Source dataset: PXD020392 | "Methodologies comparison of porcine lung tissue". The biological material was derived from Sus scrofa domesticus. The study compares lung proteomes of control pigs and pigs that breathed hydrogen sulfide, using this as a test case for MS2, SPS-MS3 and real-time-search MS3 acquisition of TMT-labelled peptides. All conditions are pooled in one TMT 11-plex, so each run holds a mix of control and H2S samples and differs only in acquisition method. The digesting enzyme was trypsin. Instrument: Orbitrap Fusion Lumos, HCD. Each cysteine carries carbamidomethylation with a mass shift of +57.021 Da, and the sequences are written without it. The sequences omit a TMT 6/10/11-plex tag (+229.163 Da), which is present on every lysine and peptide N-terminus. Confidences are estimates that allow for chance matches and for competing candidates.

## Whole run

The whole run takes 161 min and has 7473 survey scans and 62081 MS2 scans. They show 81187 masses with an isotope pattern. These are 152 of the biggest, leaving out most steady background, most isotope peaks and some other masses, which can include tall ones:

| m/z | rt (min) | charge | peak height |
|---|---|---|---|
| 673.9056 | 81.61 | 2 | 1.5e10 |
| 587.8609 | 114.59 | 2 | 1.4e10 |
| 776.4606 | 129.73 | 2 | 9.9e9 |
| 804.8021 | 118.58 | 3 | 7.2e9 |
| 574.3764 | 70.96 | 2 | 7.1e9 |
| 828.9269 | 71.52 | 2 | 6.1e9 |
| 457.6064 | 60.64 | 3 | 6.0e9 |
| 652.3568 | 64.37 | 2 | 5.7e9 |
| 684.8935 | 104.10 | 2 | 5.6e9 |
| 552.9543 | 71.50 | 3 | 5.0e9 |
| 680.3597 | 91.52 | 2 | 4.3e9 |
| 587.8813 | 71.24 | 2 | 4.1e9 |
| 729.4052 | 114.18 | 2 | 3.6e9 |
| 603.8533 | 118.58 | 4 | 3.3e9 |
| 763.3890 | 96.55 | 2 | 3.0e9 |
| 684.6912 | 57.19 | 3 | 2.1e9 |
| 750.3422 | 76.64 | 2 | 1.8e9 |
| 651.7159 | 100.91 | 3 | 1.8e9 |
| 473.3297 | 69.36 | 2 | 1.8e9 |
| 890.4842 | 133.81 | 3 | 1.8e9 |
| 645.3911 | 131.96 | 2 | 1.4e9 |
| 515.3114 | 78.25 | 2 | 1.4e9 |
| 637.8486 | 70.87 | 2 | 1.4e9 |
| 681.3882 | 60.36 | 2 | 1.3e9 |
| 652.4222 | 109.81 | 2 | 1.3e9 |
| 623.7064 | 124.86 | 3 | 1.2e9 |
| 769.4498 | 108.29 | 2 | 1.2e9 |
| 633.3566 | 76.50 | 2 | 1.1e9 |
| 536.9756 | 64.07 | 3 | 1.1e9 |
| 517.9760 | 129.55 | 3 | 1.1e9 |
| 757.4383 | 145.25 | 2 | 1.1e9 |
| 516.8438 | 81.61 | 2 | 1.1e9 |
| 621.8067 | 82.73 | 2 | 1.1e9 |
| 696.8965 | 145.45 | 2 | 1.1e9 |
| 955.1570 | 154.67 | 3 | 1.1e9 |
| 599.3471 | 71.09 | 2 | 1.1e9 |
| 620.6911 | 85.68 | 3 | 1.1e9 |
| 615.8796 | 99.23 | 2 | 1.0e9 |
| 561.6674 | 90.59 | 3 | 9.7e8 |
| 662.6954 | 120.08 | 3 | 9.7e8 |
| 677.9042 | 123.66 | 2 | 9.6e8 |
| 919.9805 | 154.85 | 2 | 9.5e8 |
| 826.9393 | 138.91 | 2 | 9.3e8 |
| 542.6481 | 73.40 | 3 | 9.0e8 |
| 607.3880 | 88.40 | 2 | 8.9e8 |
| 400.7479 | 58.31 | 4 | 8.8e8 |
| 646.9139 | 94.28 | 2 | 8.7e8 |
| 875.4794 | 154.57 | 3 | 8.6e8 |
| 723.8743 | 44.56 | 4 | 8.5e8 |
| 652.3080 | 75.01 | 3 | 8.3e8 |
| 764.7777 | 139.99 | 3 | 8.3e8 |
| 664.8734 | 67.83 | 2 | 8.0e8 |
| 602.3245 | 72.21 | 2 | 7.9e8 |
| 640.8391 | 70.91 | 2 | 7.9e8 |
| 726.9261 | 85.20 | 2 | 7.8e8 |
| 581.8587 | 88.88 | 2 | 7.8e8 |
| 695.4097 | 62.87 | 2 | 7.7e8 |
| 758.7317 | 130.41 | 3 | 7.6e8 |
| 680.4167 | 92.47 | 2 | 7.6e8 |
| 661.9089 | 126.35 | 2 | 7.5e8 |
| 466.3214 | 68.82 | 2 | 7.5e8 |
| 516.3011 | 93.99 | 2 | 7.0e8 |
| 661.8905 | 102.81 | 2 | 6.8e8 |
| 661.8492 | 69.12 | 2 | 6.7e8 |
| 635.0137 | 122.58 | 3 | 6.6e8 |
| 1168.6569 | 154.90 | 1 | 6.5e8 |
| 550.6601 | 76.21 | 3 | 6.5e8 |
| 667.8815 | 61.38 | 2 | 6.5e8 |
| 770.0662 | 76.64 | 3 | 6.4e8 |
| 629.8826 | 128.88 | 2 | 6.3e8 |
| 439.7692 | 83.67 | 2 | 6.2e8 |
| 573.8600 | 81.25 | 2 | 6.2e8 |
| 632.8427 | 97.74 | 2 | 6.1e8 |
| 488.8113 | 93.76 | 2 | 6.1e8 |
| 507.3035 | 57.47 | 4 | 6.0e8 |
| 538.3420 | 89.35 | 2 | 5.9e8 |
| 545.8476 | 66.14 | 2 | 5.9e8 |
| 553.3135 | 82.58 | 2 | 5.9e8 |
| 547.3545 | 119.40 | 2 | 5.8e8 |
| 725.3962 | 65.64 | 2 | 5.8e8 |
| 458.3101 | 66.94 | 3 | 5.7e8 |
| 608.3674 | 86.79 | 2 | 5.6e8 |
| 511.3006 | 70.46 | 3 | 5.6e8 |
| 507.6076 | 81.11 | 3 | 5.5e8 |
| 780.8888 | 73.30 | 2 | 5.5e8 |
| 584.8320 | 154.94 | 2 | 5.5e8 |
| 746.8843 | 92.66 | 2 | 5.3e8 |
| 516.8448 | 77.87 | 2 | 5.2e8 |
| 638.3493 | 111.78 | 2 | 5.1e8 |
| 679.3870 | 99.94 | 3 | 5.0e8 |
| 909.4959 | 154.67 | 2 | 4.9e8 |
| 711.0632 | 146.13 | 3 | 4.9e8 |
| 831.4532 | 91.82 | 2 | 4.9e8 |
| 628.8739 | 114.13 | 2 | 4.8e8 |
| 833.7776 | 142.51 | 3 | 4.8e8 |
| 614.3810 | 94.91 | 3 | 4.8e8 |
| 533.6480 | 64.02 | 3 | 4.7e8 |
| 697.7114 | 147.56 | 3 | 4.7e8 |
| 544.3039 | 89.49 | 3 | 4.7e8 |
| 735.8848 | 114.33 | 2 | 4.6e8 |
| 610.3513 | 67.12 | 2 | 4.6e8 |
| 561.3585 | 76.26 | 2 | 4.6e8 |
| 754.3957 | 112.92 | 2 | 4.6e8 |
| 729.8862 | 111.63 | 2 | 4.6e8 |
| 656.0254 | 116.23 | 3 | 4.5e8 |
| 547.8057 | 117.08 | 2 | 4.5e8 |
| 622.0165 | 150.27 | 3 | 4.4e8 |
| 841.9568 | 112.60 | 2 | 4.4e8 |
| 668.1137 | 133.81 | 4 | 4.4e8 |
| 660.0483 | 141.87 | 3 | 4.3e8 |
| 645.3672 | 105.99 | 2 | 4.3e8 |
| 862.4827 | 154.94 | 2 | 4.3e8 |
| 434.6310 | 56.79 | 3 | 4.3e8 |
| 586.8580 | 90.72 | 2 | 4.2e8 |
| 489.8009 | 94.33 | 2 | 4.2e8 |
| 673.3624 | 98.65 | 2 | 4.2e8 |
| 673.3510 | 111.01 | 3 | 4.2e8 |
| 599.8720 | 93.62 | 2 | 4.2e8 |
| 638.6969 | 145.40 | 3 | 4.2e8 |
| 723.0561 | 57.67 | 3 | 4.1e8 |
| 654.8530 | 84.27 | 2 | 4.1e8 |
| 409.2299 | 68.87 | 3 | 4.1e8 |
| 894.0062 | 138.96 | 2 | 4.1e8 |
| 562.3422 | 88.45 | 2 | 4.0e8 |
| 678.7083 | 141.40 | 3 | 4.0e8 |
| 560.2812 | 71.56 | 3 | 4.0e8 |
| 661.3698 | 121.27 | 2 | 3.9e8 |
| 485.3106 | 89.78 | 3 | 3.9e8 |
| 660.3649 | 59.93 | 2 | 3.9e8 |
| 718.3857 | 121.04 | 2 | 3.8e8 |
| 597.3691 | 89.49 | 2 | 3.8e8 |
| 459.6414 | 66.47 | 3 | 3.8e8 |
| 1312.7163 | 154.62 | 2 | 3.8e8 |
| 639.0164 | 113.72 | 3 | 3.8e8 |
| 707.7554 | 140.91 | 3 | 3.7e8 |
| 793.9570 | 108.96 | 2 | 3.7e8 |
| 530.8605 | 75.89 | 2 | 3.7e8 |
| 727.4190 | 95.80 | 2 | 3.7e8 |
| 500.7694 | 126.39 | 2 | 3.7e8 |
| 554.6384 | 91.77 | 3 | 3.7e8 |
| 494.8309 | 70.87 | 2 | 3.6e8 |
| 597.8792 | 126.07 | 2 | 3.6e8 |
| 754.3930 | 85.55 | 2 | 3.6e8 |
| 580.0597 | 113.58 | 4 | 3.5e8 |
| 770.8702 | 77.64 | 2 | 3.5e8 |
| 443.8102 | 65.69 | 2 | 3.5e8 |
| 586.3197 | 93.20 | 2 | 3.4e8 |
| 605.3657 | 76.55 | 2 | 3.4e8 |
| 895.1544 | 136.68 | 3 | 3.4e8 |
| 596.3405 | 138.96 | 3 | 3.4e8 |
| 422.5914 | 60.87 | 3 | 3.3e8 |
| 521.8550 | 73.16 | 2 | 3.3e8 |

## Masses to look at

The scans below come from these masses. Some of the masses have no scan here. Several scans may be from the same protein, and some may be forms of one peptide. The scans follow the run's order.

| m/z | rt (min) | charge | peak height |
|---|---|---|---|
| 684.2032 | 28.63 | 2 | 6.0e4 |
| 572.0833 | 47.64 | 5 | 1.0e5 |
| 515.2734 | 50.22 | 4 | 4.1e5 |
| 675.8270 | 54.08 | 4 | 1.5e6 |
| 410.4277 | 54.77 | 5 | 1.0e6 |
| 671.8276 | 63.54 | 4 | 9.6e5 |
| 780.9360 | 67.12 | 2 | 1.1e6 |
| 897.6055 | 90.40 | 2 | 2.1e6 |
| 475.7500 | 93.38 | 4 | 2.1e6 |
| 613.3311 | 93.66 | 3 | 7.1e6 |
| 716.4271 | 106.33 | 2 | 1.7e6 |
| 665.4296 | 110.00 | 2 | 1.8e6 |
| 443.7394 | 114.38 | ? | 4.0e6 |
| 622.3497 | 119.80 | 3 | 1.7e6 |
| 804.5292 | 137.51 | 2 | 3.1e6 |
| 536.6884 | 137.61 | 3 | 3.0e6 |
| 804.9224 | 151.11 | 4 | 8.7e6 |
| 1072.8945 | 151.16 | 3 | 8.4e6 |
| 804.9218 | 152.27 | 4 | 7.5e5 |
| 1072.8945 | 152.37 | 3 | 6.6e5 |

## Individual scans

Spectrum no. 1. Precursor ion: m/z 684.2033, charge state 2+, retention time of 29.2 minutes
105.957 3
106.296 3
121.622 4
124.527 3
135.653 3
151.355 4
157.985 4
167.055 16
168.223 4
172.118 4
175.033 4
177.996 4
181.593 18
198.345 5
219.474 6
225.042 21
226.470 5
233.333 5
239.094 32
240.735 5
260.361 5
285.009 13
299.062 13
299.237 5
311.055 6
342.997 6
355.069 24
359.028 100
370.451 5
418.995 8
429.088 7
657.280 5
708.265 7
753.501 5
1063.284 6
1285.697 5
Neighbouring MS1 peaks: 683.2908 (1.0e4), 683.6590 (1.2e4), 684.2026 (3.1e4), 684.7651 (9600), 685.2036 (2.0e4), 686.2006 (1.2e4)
Ion assignments: -
Hits: none found

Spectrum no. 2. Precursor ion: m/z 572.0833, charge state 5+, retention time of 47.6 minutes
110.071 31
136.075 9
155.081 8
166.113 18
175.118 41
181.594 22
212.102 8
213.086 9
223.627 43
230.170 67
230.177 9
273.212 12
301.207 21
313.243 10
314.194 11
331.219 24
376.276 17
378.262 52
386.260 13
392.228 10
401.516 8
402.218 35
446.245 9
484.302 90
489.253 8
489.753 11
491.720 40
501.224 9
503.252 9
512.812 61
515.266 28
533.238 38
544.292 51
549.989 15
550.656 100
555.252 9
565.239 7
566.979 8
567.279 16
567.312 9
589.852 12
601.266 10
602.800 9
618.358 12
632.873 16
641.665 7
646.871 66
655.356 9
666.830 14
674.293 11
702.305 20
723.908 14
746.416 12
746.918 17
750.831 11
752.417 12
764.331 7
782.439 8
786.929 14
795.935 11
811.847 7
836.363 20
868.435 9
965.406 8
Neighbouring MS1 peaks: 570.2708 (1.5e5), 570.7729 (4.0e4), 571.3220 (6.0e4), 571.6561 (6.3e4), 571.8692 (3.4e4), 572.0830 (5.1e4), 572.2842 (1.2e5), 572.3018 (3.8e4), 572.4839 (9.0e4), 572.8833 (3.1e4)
Ion assignments:
y1	175.118
y2	331.219
y2 2+	166.113
y3	446.245
y3 2+	223.627
y9 2+	491.720
y10 2+	565.239
b1	301.207
b3 2+	378.262
b5 2+	484.302
b6 2+	512.812
b8 2+	589.852
b9 2+	618.358
b10 2+	646.871
b12 2+	723.908
b13 2+	752.417
b14 2+	795.935
y2-NH3	314.194
y5-NH3	601.266
y6-NH3	764.331
y9-NH3	965.406
y10-CH4SO 2+	533.238
b14-H2O 2+	786.929
a1	273.212
GP internal	155.081
GPG internal	212.102
PD internal	213.086
immonium H	110.071
immonium Y	136.075
tag ion	230.170
Hits:
1. APKPDGPGGGPGGSHM[Oxidation]GGSYGDDRR | 99%
From: RNA-binding protein FUS (A0A8D1BFN1)

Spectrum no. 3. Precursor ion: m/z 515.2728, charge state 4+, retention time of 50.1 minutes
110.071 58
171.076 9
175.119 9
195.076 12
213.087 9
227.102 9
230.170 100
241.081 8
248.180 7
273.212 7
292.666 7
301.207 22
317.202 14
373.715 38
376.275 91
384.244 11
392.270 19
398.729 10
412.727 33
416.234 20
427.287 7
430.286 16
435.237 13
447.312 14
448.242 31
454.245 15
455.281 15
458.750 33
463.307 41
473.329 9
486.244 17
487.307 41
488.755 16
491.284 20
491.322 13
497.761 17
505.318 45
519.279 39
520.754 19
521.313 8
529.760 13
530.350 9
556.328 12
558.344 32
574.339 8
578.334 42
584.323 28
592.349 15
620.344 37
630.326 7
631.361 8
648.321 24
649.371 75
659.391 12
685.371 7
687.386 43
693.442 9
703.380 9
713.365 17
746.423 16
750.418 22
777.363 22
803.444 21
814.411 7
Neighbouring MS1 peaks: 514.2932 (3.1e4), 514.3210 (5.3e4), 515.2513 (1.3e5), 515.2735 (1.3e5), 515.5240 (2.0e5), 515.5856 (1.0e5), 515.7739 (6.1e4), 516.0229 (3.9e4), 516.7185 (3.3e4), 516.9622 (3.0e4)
Ion assignments:
y1	376.275
y2	463.307
y3	592.349
y4	649.371
y5	750.418
b1	317.202
b2	430.286
b3	558.344
b4	687.386
b5 2+	412.727
b6 2+	486.244
b7 2+	529.760
y3-H2O	574.339
y4-H2O	631.361
y6-H2O 2+	435.237
b7-H2O 2+	520.754
a3	530.350
a4	659.391
immonium H	110.071
tag ion	230.170
Hits:
1. SLQEHM[Oxidation]SIHTGESK | 99%
From: Zinc finger and BTB domain-containing protein 11 (ZBTB11, A0A8D1RXV6)

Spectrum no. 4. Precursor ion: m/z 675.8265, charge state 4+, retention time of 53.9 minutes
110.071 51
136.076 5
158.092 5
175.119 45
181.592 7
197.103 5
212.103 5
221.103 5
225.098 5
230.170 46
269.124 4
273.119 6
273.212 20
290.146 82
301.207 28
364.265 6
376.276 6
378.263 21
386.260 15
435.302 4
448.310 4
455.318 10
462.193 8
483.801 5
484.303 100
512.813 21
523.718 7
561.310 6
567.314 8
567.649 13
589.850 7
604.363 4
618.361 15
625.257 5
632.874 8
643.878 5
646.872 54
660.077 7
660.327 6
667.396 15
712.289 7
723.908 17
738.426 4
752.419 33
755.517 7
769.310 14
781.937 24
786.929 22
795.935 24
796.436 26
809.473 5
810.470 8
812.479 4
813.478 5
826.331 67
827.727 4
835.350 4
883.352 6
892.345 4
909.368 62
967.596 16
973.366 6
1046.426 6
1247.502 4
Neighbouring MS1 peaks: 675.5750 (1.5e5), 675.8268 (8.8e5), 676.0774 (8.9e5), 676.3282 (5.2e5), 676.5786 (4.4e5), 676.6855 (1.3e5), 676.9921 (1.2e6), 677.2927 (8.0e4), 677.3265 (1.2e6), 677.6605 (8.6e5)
Relative to scan 2, the neutral mass is about 156.10 Da lighter. Shared peaks include that scan's b6 2+, b8 2+, b9 2+, b10 2+, b12 2+, b13 2+, b14 2+ and y1. Moved by the same mass: scan 2's y3 to 290.146 (y2 here).
Ion assignments:
y1	175.119
y2	290.146
y4	462.193
y5	625.257
y6	712.289
y7	769.310
y8	826.331
y9	973.366
b1	301.207
b3	755.517
b3 2+	378.263
b5	967.596
b5 2+	484.303
b6 2+	512.813
b8 2+	589.850
b9 2+	618.361
b10 2+	646.872
b12 2+	723.908
b13 2+	752.419
b14 2+	795.935
y1-NH3	158.092
y2-NH3	273.119
y9-CH4SO	909.368
y10-CH4SO	1046.426
y13-CH4SO	1247.502
b14-H2O 2+	786.929
a1	273.212
SH-CO internal	197.103
GPG internal	212.103
SH internal	225.098
GPGG internal	269.124
PK internal	455.318
PKPD internal	667.396
immonium H	110.071
immonium Y	136.076
tag ion	230.170
b14 2+ iso1	796.436
Hits:
1. APKPDGPGGGPGGSHM[Oxidation]GGSYGDDR | 99%
From: RNA-binding protein FUS (A0A8D1BFN1)

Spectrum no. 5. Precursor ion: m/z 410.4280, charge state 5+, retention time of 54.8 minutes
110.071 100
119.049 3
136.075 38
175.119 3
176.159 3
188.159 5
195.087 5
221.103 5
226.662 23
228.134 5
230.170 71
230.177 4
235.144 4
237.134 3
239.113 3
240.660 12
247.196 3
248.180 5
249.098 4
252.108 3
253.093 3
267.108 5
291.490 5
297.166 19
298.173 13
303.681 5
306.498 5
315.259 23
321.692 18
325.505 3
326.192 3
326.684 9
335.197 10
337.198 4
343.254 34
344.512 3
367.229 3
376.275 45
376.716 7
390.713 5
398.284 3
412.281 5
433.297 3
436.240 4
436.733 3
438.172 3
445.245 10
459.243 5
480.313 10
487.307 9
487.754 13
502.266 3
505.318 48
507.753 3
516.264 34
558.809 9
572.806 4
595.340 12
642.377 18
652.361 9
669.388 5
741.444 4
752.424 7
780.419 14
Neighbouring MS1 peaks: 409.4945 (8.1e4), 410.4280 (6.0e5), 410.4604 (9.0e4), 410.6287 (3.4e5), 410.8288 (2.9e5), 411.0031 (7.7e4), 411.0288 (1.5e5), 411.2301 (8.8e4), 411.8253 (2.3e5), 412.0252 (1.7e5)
Ion assignments:
y1	376.275
y2	505.318
y3	642.377
y3 2+	321.692
y4	741.444
b1	343.254
b2	480.313
b2 2+	240.660
b3	595.340
b3 2+	298.173
b4	652.361
b4 2+	326.684
b5	780.419
b5 2+	390.713
b6 2+	459.243
b6 3+	306.498
b7 2+	487.754
b7 3+	325.505
b8 2+	516.264
b8 3+	344.512
b9 2+	572.806
y2-H2O	487.307
b8-NH3 2+	507.753
a1	315.259
a5	752.424
HG internal	195.087
GGI internal	228.134
VH internal	237.134
HE-CO internal	239.113
HE-H2O internal	249.098
HGG internal	252.108
HD internal	253.093
HE internal	267.108
HDGQ internal	438.172
immonium H	110.071
immonium Y	136.075
tag ion	230.170
Hits:
1. IHDGQHGGIYVHEK | 99%
From: F-box only protein 11 (FBXO11, A0A4X1SF44)

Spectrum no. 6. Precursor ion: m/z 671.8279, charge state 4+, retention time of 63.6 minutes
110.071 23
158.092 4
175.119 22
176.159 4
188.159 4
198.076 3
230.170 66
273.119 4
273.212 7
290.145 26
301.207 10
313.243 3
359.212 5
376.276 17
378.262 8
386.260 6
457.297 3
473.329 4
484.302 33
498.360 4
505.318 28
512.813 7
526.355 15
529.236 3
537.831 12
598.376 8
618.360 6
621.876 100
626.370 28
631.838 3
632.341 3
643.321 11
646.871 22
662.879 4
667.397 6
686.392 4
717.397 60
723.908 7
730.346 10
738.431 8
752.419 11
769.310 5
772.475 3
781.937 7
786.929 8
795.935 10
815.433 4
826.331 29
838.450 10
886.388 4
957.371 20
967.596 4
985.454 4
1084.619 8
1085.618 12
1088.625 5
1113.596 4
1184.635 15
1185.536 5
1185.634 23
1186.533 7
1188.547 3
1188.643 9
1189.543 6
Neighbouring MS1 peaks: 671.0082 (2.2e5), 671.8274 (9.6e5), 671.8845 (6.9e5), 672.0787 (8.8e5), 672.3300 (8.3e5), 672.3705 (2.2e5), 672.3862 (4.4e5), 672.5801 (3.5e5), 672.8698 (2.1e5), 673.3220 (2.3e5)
Relative to scan 4, the neutral mass is about 15.99 Da lighter. Shared peaks include that scan's b10 2+, b12 2+, b13 2+, b14 2+, y1, y2, y7 and y8. Shifted by that mass: that scan's y9 to 957.371.
Ion assignments:
y1	175.119
y2	290.145
y7	769.310
y8	826.331
y9	957.371
b1	301.207
b3 2+	378.262
b5	967.596
b5 2+	484.302
b6 2+	512.813
b9 2+	618.360
b10 2+	646.871
b12 2+	723.908
b13 2+	752.419
b14 2+	795.935
y1-NH3	158.092
y2-NH3	273.119
b11-H2O 2+	686.392
b14-H2O 2+	786.929
a1	273.212
PKPD internal	667.397
immonium H	110.071
tag ion	230.170
Hits:
1. APKPDGPGGGPGGSHMGGSYGDDR | 99%
From: RNA-binding protein FUS (A0A8D1BFN1)

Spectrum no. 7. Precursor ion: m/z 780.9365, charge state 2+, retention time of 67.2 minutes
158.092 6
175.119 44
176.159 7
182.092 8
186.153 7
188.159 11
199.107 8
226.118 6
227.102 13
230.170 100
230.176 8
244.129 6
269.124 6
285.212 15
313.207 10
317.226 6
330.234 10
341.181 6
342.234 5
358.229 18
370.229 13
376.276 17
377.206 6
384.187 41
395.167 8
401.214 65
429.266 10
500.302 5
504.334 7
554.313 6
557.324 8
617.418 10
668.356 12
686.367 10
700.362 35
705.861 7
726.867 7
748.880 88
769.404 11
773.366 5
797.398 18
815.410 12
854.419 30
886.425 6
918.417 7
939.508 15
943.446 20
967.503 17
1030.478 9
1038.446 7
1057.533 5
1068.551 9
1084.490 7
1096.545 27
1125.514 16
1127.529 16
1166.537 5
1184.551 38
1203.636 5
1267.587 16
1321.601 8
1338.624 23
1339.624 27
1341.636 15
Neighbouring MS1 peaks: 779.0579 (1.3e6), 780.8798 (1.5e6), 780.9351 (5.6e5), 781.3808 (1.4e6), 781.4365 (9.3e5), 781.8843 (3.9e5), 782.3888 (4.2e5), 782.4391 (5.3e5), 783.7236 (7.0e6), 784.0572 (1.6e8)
Ion assignments:
y1	376.276
y2	504.334
y3	617.418
y8	1203.636
b1	358.229
b2	429.266
b3	557.324
b4	686.367
b5	815.410
b7	1057.533
b4-H2O	668.356
b5-H2O	797.398
a1	330.234
tag ion	230.170
Hits:
1. QAQEEELQK | 90%
From: ArfGAP with SH3 domain, ankyrin repeat and PH domain 3 (A0A8D0X9E6)
Probably co-isolated: M[Oxidation]GPSGGEGLEPER [z=2] - y1 175.119, y3 401.214, y6 700.362, y8 886.425, b8 918.417, y9 943.446, y10 1030.478, y11 1127.529, y12 1184.551

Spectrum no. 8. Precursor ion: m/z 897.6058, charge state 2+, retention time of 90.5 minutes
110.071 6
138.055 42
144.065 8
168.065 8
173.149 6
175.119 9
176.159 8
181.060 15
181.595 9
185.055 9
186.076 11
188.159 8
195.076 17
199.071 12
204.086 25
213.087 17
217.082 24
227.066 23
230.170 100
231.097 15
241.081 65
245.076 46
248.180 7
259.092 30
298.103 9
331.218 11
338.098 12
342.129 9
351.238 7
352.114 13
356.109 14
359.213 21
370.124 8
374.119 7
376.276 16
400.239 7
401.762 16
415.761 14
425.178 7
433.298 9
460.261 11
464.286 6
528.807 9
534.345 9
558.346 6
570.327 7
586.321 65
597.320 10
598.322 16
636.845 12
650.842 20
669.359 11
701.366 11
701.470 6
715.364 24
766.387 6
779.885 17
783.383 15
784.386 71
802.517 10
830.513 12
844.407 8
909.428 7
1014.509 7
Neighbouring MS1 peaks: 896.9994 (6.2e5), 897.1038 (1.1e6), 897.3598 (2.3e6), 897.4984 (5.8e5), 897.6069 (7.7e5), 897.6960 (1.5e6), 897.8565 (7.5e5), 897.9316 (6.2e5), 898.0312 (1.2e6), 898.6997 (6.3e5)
Ion assignments: -
Hits: not identified

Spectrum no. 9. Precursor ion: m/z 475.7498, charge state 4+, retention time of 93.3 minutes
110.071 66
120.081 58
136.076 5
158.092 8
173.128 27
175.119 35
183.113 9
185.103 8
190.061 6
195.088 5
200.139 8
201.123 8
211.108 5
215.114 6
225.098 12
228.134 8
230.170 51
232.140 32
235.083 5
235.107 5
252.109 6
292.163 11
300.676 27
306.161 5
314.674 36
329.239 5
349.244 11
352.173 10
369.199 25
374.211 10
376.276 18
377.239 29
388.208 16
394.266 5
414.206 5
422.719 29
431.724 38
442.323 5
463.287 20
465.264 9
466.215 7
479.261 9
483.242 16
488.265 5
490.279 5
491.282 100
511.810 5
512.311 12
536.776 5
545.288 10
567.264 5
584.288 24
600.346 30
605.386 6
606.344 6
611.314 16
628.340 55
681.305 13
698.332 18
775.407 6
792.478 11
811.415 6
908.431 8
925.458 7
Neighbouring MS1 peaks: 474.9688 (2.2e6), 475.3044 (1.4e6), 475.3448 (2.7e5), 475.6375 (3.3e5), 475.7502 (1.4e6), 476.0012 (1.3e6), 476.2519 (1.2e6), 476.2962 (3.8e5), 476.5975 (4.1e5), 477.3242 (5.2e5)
Ion assignments:
y1	175.119
y2	232.140
y3	369.199
y3 2+	185.103
y4	483.242
y5	584.288
y6	698.332
y7	811.415
y8	925.458
b1	377.239
b2	491.282
b3	628.340
b3 2+	314.674
b4	775.407
b4 2+	388.208
b5 2+	431.724
b6 2+	488.265
b7 2+	545.288
y1-NH3	158.092
y2-NH3	215.114
y3-NH3	352.173
y4-NH3	466.215
y5-NH3	567.264
y6-NH3	681.305
y8-NH3	908.431
b3-NH3	611.314
b3-NH3 2+	306.161
b5-H2O 2+	422.719
b6-H2O 2+	479.261
b7-NH3 2+	536.776
a1	349.244
a2	463.287
a3	600.346
SL-CO internal	173.128
SL-H2O internal	183.113
HG internal	195.088
LN-CO internal	200.139
SL internal	201.123
LN internal	228.134
FS internal	235.107
NH internal	252.109
immonium H	110.071
immonium F	120.081
tag ion	230.170
Hits:
1. FNHFSLNLNTNHGR | 99%
From: Glucose-6-phosphate isomerase (GPI, P08059)

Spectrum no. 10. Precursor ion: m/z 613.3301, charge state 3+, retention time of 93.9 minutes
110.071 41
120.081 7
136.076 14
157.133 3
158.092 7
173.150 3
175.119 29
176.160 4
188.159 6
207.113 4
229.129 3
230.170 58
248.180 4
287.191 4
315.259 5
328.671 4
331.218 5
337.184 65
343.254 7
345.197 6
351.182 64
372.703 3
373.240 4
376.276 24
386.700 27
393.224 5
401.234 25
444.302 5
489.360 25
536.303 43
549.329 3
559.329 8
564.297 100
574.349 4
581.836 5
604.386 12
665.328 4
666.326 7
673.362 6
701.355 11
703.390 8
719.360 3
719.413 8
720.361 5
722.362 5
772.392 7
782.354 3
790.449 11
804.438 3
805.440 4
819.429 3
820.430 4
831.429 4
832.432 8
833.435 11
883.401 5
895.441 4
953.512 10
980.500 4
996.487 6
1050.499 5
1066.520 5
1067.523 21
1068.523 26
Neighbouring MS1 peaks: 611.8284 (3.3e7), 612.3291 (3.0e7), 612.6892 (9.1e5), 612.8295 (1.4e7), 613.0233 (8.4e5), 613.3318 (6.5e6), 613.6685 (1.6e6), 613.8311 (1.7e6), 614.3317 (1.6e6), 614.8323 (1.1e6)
Ion assignments:
y1	376.276
y2	489.360
y3	604.386
y4	719.413
y5	790.449
y6	953.512
b1	287.191
b2	401.234
b3	564.297
b4	701.355
b4 2+	351.182
b5	772.392
b5 2+	386.700
a2	373.240
a3	536.303
a4	673.362
immonium H	110.071
immonium Y	136.076
tag ion	230.170
Hits:
1. GNYHAIYADDLK | 90%
From: Protein S100 (S100A8, C3S7K5)

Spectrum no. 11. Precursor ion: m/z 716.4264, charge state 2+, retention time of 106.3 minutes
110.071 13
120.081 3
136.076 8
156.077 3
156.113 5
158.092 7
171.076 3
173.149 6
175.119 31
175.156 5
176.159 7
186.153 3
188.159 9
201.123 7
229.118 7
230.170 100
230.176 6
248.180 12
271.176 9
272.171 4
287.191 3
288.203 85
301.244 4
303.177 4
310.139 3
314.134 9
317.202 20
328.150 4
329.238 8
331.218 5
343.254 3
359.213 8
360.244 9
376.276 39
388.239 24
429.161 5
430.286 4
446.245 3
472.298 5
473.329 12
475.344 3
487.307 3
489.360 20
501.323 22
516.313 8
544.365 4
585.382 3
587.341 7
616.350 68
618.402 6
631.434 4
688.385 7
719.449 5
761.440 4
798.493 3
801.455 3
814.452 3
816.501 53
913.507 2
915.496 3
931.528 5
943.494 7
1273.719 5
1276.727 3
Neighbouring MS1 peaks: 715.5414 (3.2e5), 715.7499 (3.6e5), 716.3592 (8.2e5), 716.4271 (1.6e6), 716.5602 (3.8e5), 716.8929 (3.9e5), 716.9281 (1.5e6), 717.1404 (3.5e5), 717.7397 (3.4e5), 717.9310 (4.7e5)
Ion assignments:
y1	376.276
y2	489.360
y3	618.402
y4	719.449
y5	816.501
y6	931.528
b1	317.202
b2	388.239
b3	501.323
b4	616.350
b6	814.452
b7	943.494
y5-H2O	798.493
a2	360.244
a3	473.329
a7	915.496
PTE-H2O internal	310.139
DPT internal	314.134
PTE internal	328.150
tag ion	230.170
Hits:
1. SALDPTELK | 99%
From: Transcription termination factor 2 (TTF2, F1SAY2)

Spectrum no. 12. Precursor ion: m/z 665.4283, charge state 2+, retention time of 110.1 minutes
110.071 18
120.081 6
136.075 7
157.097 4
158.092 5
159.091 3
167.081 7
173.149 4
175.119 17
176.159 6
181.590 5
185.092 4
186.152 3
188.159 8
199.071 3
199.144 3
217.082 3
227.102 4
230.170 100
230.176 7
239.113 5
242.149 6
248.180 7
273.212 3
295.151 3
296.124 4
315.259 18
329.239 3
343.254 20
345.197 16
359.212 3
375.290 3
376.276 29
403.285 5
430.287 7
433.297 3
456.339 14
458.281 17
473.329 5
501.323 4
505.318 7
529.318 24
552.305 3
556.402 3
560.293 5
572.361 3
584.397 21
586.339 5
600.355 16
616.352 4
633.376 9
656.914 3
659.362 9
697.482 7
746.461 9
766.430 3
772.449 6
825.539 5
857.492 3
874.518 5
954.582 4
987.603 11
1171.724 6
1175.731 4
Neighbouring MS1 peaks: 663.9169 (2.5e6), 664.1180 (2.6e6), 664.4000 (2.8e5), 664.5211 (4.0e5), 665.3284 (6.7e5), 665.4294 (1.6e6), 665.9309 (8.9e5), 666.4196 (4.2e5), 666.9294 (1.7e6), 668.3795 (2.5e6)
Ion assignments:
y1	376.276
y2	505.318
y3	633.376
y4	746.461
y5	874.518
y6	987.603
b1	343.254
b2	456.339
b3	584.397
b4	697.482
b5	825.539
b6	954.582
y3-NH3	616.352
y5-NH3	857.492
a1	315.259
a3	556.402
parent-NH3 2+	656.914
tag ion	230.170
Hits:
1. ILQLQEK | 99%
From: Transcription termination factor 2 (TTF2, F1SAY2)

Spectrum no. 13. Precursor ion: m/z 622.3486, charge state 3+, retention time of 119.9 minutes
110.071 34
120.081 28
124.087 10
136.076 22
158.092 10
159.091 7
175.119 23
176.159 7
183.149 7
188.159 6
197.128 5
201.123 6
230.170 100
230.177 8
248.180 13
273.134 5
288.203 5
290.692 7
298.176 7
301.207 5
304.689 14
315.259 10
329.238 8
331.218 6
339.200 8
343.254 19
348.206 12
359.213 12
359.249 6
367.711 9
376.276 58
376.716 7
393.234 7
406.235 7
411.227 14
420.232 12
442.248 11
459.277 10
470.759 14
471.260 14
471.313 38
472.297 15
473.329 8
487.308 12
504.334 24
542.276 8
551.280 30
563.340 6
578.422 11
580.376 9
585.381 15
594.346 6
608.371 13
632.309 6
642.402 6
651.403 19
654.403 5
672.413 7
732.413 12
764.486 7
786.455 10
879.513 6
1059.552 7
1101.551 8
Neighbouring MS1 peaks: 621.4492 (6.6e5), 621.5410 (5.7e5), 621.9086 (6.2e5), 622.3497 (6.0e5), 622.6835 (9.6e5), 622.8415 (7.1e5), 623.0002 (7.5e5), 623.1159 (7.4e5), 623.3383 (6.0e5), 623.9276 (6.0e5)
Ion assignments:
y1	376.276
y2	504.334
y3	651.403
y4	764.486
y5	879.513
b1	343.254
b2	471.313
b3	608.371
b3 2+	304.689
b4 2+	348.206
b5 2+	376.716
b6 2+	420.232
b8	1101.551
b8 2+	551.280
y1-NH3	359.249
y2-NH3	487.308
b4-H2O 2+	339.200
b5-H2O 2+	367.711
b6-H2O 2+	411.227
b8-H2O 2+	542.276
a1	315.259
a3	580.376
immonium H	110.071
immonium F	120.081
tag ion	230.170
Hits:
1. LQHSGSFDLFQK | 99%
From: Macrophage stimulating 1 (MST1, A0A8D2A868)

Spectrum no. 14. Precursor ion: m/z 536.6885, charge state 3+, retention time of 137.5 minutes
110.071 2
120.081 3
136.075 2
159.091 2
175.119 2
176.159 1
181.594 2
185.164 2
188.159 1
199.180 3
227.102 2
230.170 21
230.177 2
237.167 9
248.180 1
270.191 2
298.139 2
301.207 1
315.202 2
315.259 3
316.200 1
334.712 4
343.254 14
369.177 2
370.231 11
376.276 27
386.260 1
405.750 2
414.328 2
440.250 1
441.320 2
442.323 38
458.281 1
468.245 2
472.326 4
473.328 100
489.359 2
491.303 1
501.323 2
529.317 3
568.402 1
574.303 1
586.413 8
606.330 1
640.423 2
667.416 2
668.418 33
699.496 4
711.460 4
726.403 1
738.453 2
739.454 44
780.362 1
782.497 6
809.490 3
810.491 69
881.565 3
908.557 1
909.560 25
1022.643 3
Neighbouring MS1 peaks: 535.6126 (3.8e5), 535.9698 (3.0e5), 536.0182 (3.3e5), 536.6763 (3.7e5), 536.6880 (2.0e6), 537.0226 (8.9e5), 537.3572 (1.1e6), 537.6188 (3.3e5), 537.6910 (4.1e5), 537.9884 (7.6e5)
Ion assignments:
y1	376.276
y2	473.328
y2 2+	237.167
y3	586.413
y4	699.496
b1	343.254
b2	442.323
b4	668.418
b5	739.454
b6	810.491
b7	909.560
b8	1022.643
y3-H2O	568.402
a1	315.259
a2	414.328
a4	640.423
a5	711.460
a6	782.497
a7	881.565
PE internal	227.102
PEA internal	298.139
PEAA internal	369.177
PEAAV internal	468.245
tag ion	230.170
Hits:
1. IVPEAAVIIPK | 99%
From: DCC-interacting protein 13-beta (APPL2, F6Q7B0)

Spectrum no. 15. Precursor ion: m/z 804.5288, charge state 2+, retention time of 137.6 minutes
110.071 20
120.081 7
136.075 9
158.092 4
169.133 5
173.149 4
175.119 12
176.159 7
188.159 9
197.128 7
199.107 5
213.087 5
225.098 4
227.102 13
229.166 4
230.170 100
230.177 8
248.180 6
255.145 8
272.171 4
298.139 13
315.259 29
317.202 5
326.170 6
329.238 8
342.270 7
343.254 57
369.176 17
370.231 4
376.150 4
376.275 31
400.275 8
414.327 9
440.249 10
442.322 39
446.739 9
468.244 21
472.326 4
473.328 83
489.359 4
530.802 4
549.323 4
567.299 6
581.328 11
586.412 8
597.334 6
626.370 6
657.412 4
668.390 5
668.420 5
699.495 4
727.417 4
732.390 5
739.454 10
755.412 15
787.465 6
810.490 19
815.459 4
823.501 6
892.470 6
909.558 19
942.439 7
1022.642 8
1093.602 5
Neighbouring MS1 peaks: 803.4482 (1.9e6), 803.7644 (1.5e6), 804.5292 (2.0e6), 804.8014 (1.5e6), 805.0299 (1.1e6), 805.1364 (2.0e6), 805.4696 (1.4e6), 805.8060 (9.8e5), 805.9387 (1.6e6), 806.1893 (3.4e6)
The same neutral mass as scan 14, in a different charge state and at about the same time. Recurring here: scan 14's b5, b6, b7, b8, y1, y2, y3 and y4.
Ion assignments:
y1	376.275
y2	473.328
y3	586.412
y4	699.495
b1	343.254
b2	442.322
b4	668.420
b5	739.454
b6	810.490
b7	909.558
b8	1022.642
a1	315.259
a2	414.327
VP-CO internal	169.133
VP internal	197.128
PE-CO internal	199.107
PE internal	227.102
PEA internal	298.139
VPE internal	326.170
PEAA internal	369.176
PEAAV internal	468.244
PEAAVI internal	581.328
tag ion	230.170
Hits:
1. IVPEAAVIIPK | 99%
From: DCC-interacting protein 13-beta (APPL2, F6Q7B0)

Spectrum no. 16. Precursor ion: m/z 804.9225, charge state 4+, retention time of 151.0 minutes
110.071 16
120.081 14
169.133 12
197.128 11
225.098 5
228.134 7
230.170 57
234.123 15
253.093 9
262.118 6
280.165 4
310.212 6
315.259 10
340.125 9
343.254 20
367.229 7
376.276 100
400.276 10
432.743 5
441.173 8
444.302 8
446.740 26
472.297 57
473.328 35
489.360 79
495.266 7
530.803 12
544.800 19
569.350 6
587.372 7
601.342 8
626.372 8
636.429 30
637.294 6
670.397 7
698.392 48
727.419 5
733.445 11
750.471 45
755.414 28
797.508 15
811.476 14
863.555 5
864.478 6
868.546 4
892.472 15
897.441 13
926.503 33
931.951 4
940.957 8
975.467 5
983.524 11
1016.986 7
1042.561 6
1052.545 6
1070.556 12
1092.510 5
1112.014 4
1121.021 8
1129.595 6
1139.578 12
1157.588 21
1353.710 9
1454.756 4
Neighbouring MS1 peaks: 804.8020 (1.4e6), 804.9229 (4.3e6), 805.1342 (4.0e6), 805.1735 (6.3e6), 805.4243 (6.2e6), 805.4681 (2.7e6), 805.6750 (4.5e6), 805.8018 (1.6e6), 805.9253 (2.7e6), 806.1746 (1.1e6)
Ion assignments:
y1	376.276
y2	489.360
y3	636.429
y4	750.471
y5	863.555
b1	343.254
b2	472.297
b3	569.350
b4	698.392
b5	811.476
b6	926.503
b7	983.524
b8	1070.556
b9	1157.588
b11	1353.710
b12	1454.756
b15 2+	897.441
b16 2+	940.957
b19 2+	1092.510
b20 2+	1121.021
y4-NH3	733.445
y4-NH3 2+	367.229
b8-H2O	1052.545
b9-H2O	1139.578
b16-H2O 2+	931.951
b17-H2O 2+	975.467
b20-H2O 2+	1112.014
a1	315.259
a2	444.302
a4	670.397
a8	1042.561
a9	1129.595
PV-CO internal	169.133
PV internal	197.128
SH internal	225.098
IN internal	228.134
NF-CO internal	234.123
HD internal	253.093
NF internal	262.118
SHD internal	340.125
TSHD internal	441.173
PVTSHD internal	637.294
immonium H	110.071
immonium F	120.081
tag ion	230.170
Hits:
1. IEPELDGSSPVTSHDSSTN[Deamidated]GLINFIK | 90%
From: Glucose-6-phosphate isomerase (GPI, P08059)

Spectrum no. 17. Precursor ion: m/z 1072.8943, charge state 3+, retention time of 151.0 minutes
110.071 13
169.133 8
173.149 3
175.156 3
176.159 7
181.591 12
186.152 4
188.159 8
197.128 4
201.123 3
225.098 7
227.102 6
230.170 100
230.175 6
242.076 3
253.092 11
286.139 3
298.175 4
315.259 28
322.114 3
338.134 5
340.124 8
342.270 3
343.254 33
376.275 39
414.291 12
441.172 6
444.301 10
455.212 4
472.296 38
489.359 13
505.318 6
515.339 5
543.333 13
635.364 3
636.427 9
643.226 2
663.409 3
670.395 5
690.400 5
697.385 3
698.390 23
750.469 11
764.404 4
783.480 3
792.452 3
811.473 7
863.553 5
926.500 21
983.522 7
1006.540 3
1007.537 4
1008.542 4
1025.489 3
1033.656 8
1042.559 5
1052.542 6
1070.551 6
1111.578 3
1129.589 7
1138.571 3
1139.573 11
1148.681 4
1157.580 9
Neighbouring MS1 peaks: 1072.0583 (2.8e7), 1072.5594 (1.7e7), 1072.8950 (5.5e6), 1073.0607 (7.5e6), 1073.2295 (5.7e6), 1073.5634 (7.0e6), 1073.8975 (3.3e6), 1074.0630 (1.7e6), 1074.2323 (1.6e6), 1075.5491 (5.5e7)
The same neutral mass as scan 16, in a different charge state and at about the same time. Shared peaks include scan 16's b7, b8, b9, y1, y2, y3, y4 and y5.
Ion assignments:
y1	376.275
y2	489.359
y3	636.427
y4	750.469
y5	863.553
y7	1033.656
y8	1148.681
b1	343.254
b2	472.296
b4	698.390
b5	811.473
b6	926.500
b7	983.522
b8	1070.551
b9	1157.580
b8-H2O	1052.542
b9-H2O	1139.573
a1	315.259
a2	444.301
a4	670.395
a5	783.480
a8	1042.559
a9	1129.589
PV-CO internal	169.133
PV internal	197.128
VT internal	201.123
SH internal	225.098
EP internal	227.102
HD internal	253.092
LDG internal	286.139
PVT internal	298.175
SHD-H2O internal	322.114
SHD internal	340.124
TSHD internal	441.172
PELD internal	455.212
immonium H	110.071
tag ion	230.170
Hits:
1. IEPELDGSSPVTSHDSSTN[Deamidated]GLINFIK | 90%
From: Glucose-6-phosphate isomerase (GPI, P08059)

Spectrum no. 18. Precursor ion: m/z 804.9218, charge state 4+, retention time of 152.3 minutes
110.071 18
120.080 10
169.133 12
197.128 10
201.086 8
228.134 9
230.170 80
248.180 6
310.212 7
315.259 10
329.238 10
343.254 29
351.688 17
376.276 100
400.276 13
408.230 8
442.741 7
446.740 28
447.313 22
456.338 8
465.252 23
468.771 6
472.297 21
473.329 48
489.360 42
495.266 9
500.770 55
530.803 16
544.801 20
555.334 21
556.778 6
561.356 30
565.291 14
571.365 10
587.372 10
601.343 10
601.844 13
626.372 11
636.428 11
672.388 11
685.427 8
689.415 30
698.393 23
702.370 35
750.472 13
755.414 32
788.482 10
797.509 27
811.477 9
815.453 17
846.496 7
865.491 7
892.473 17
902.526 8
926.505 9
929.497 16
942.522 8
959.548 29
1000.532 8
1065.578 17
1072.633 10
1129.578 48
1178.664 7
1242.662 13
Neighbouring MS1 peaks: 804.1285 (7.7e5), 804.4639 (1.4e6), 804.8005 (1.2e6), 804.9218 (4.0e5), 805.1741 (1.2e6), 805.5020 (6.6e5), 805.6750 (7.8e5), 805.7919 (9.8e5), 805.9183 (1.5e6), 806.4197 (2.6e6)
The same precursor as scan 16. Shared peaks include scan 16's b2, b4, b5, b6, y1, y2, y3 and y4.
Ion assignments:
y1	376.276
y2	489.360
y3	636.428
y4	750.472
b1	343.254
b2	472.297
b4	698.393
b5	811.477
b6	926.505
a1	315.259
immonium H	110.071
immonium F	120.080
tag ion	230.170
Hits:
1. IEPELDGSSPVTSHDSSTN[Deamidated]GLINFIK | 90%
From: Glucose-6-phosphate isomerase (GPI, P08059)

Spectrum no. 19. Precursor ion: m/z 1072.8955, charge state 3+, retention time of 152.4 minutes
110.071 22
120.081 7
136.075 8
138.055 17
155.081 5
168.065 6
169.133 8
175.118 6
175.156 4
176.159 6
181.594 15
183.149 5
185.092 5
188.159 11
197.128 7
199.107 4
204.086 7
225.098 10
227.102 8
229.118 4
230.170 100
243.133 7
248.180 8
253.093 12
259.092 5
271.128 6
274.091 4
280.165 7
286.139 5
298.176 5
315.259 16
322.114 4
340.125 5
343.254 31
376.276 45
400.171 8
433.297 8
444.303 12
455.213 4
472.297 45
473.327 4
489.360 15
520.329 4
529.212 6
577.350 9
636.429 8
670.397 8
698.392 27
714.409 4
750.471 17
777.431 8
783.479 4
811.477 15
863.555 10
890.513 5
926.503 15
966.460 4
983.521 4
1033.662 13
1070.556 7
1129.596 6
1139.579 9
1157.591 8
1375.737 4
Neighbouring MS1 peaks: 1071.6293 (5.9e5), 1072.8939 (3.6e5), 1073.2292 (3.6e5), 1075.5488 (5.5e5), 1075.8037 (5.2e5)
Same precursor as scan 17. Recurring here: that scan's b8, b9, y1, y2, y3, y4, y5 and y7.
Ion assignments:
y1	376.276
y2	489.360
y3	636.429
y4	750.471
y5	863.555
y7	1033.662
b1	343.254
b2	472.297
b4	698.392
b5	811.477
b6	926.503
b7	983.521
b8	1070.556
b9	1157.591
b9-H2O	1139.579
a1	315.259
a2	444.303
a4	670.397
a5	783.479
a9	1129.596
PV-CO internal	169.133
SP internal	185.092
PV internal	197.128
EP-CO internal	199.107
SH internal	225.098
EP internal	227.102
LD internal	229.118
EL internal	243.133
HD internal	253.093
PVT-H2O internal	280.165
LDG internal	286.139
PVT internal	298.176
SHD-H2O internal	322.114
SHD internal	340.125
PELD internal	455.213
immonium H	110.071
immonium F	120.081
tag ion	230.170
Hits:
1. IEPELDGSSPVTSHDSSTN[Deamidated]GLINFIK | 90%
From: Glucose-6-phosphate isomerase (GPI, P08059)

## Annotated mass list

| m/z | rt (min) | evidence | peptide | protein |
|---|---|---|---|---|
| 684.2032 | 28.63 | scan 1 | unassigned | - |
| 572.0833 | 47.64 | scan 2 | APKPDGPGGGPGGSHM[Oxidation]GGSYGDDRR | RNA-binding protein FUS (A0A8D1BFN1) |
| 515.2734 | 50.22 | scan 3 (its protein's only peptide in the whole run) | SLQEHM[Oxidation]SIHTGESK | ZBTB11 (rests on one peptide) |
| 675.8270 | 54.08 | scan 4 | APKPDGPGGGPGGSHM[Oxidation]GGSYGDDR | RNA-binding protein FUS (A0A8D1BFN1) |
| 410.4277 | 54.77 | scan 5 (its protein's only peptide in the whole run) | IHDGQHGGIYVHEK | FBXO11 (rests on one peptide) |
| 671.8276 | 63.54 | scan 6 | APKPDGPGGGPGGSHMGGSYGDDR | RNA-binding protein FUS (A0A8D1BFN1) |
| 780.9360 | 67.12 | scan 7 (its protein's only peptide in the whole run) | QAQEEELQK | ArfGAP with SH3 domain, ankyrin repeat and PH domain 3 (A0A8D0X9E6) (rests on one peptide) |
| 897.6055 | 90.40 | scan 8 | unassigned | - |
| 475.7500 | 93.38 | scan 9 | FNHFSLNLNTNHGR | GPI |
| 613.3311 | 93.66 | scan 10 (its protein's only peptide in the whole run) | GNYHAIYADDLK | S100A8 (rests on one peptide) |
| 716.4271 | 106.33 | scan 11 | SALDPTELK | TTF2 |
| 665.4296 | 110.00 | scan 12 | ILQLQEK | TTF2 |
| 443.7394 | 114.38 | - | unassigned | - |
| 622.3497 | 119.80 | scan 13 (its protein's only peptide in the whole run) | LQHSGSFDLFQK | MST1 (rests on one peptide) |
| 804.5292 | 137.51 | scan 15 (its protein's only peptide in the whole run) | IVPEAAVIIPK | APPL2 (rests on one peptide) |
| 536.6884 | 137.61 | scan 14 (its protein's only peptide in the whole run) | IVPEAAVIIPK | APPL2 (rests on one peptide) |
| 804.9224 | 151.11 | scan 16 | IEPELDGSSPVTSHDSSTN[Deamidated]GLINFIK | GPI |
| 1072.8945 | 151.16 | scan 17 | IEPELDGSSPVTSHDSSTN[Deamidated]GLINFIK | GPI |
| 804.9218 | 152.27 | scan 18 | IEPELDGSSPVTSHDSSTN[Deamidated]GLINFIK | GPI |
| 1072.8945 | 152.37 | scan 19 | IEPELDGSSPVTSHDSSTN[Deamidated]GLINFIK | GPI |

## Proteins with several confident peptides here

- Scans 2, 4 and 6: 2 peptides of RNA-binding protein FUS (A0A8D1BFN1). These scans cover residues 444-468 of its 521 residues.
- Scans 9, 16, 17, 18 and 19: 2 peptides of Glucose-6-phosphate isomerase (GPI, P08059). These scans cover residues 37-50 and 525-550 of its 558 residues.
- Scans 11 and 12: 2 peptides of Transcription termination factor 2 (TTF2, F1SAY2). These scans cover residues 1199-1207 and 1390-1396 of its 1426 residues.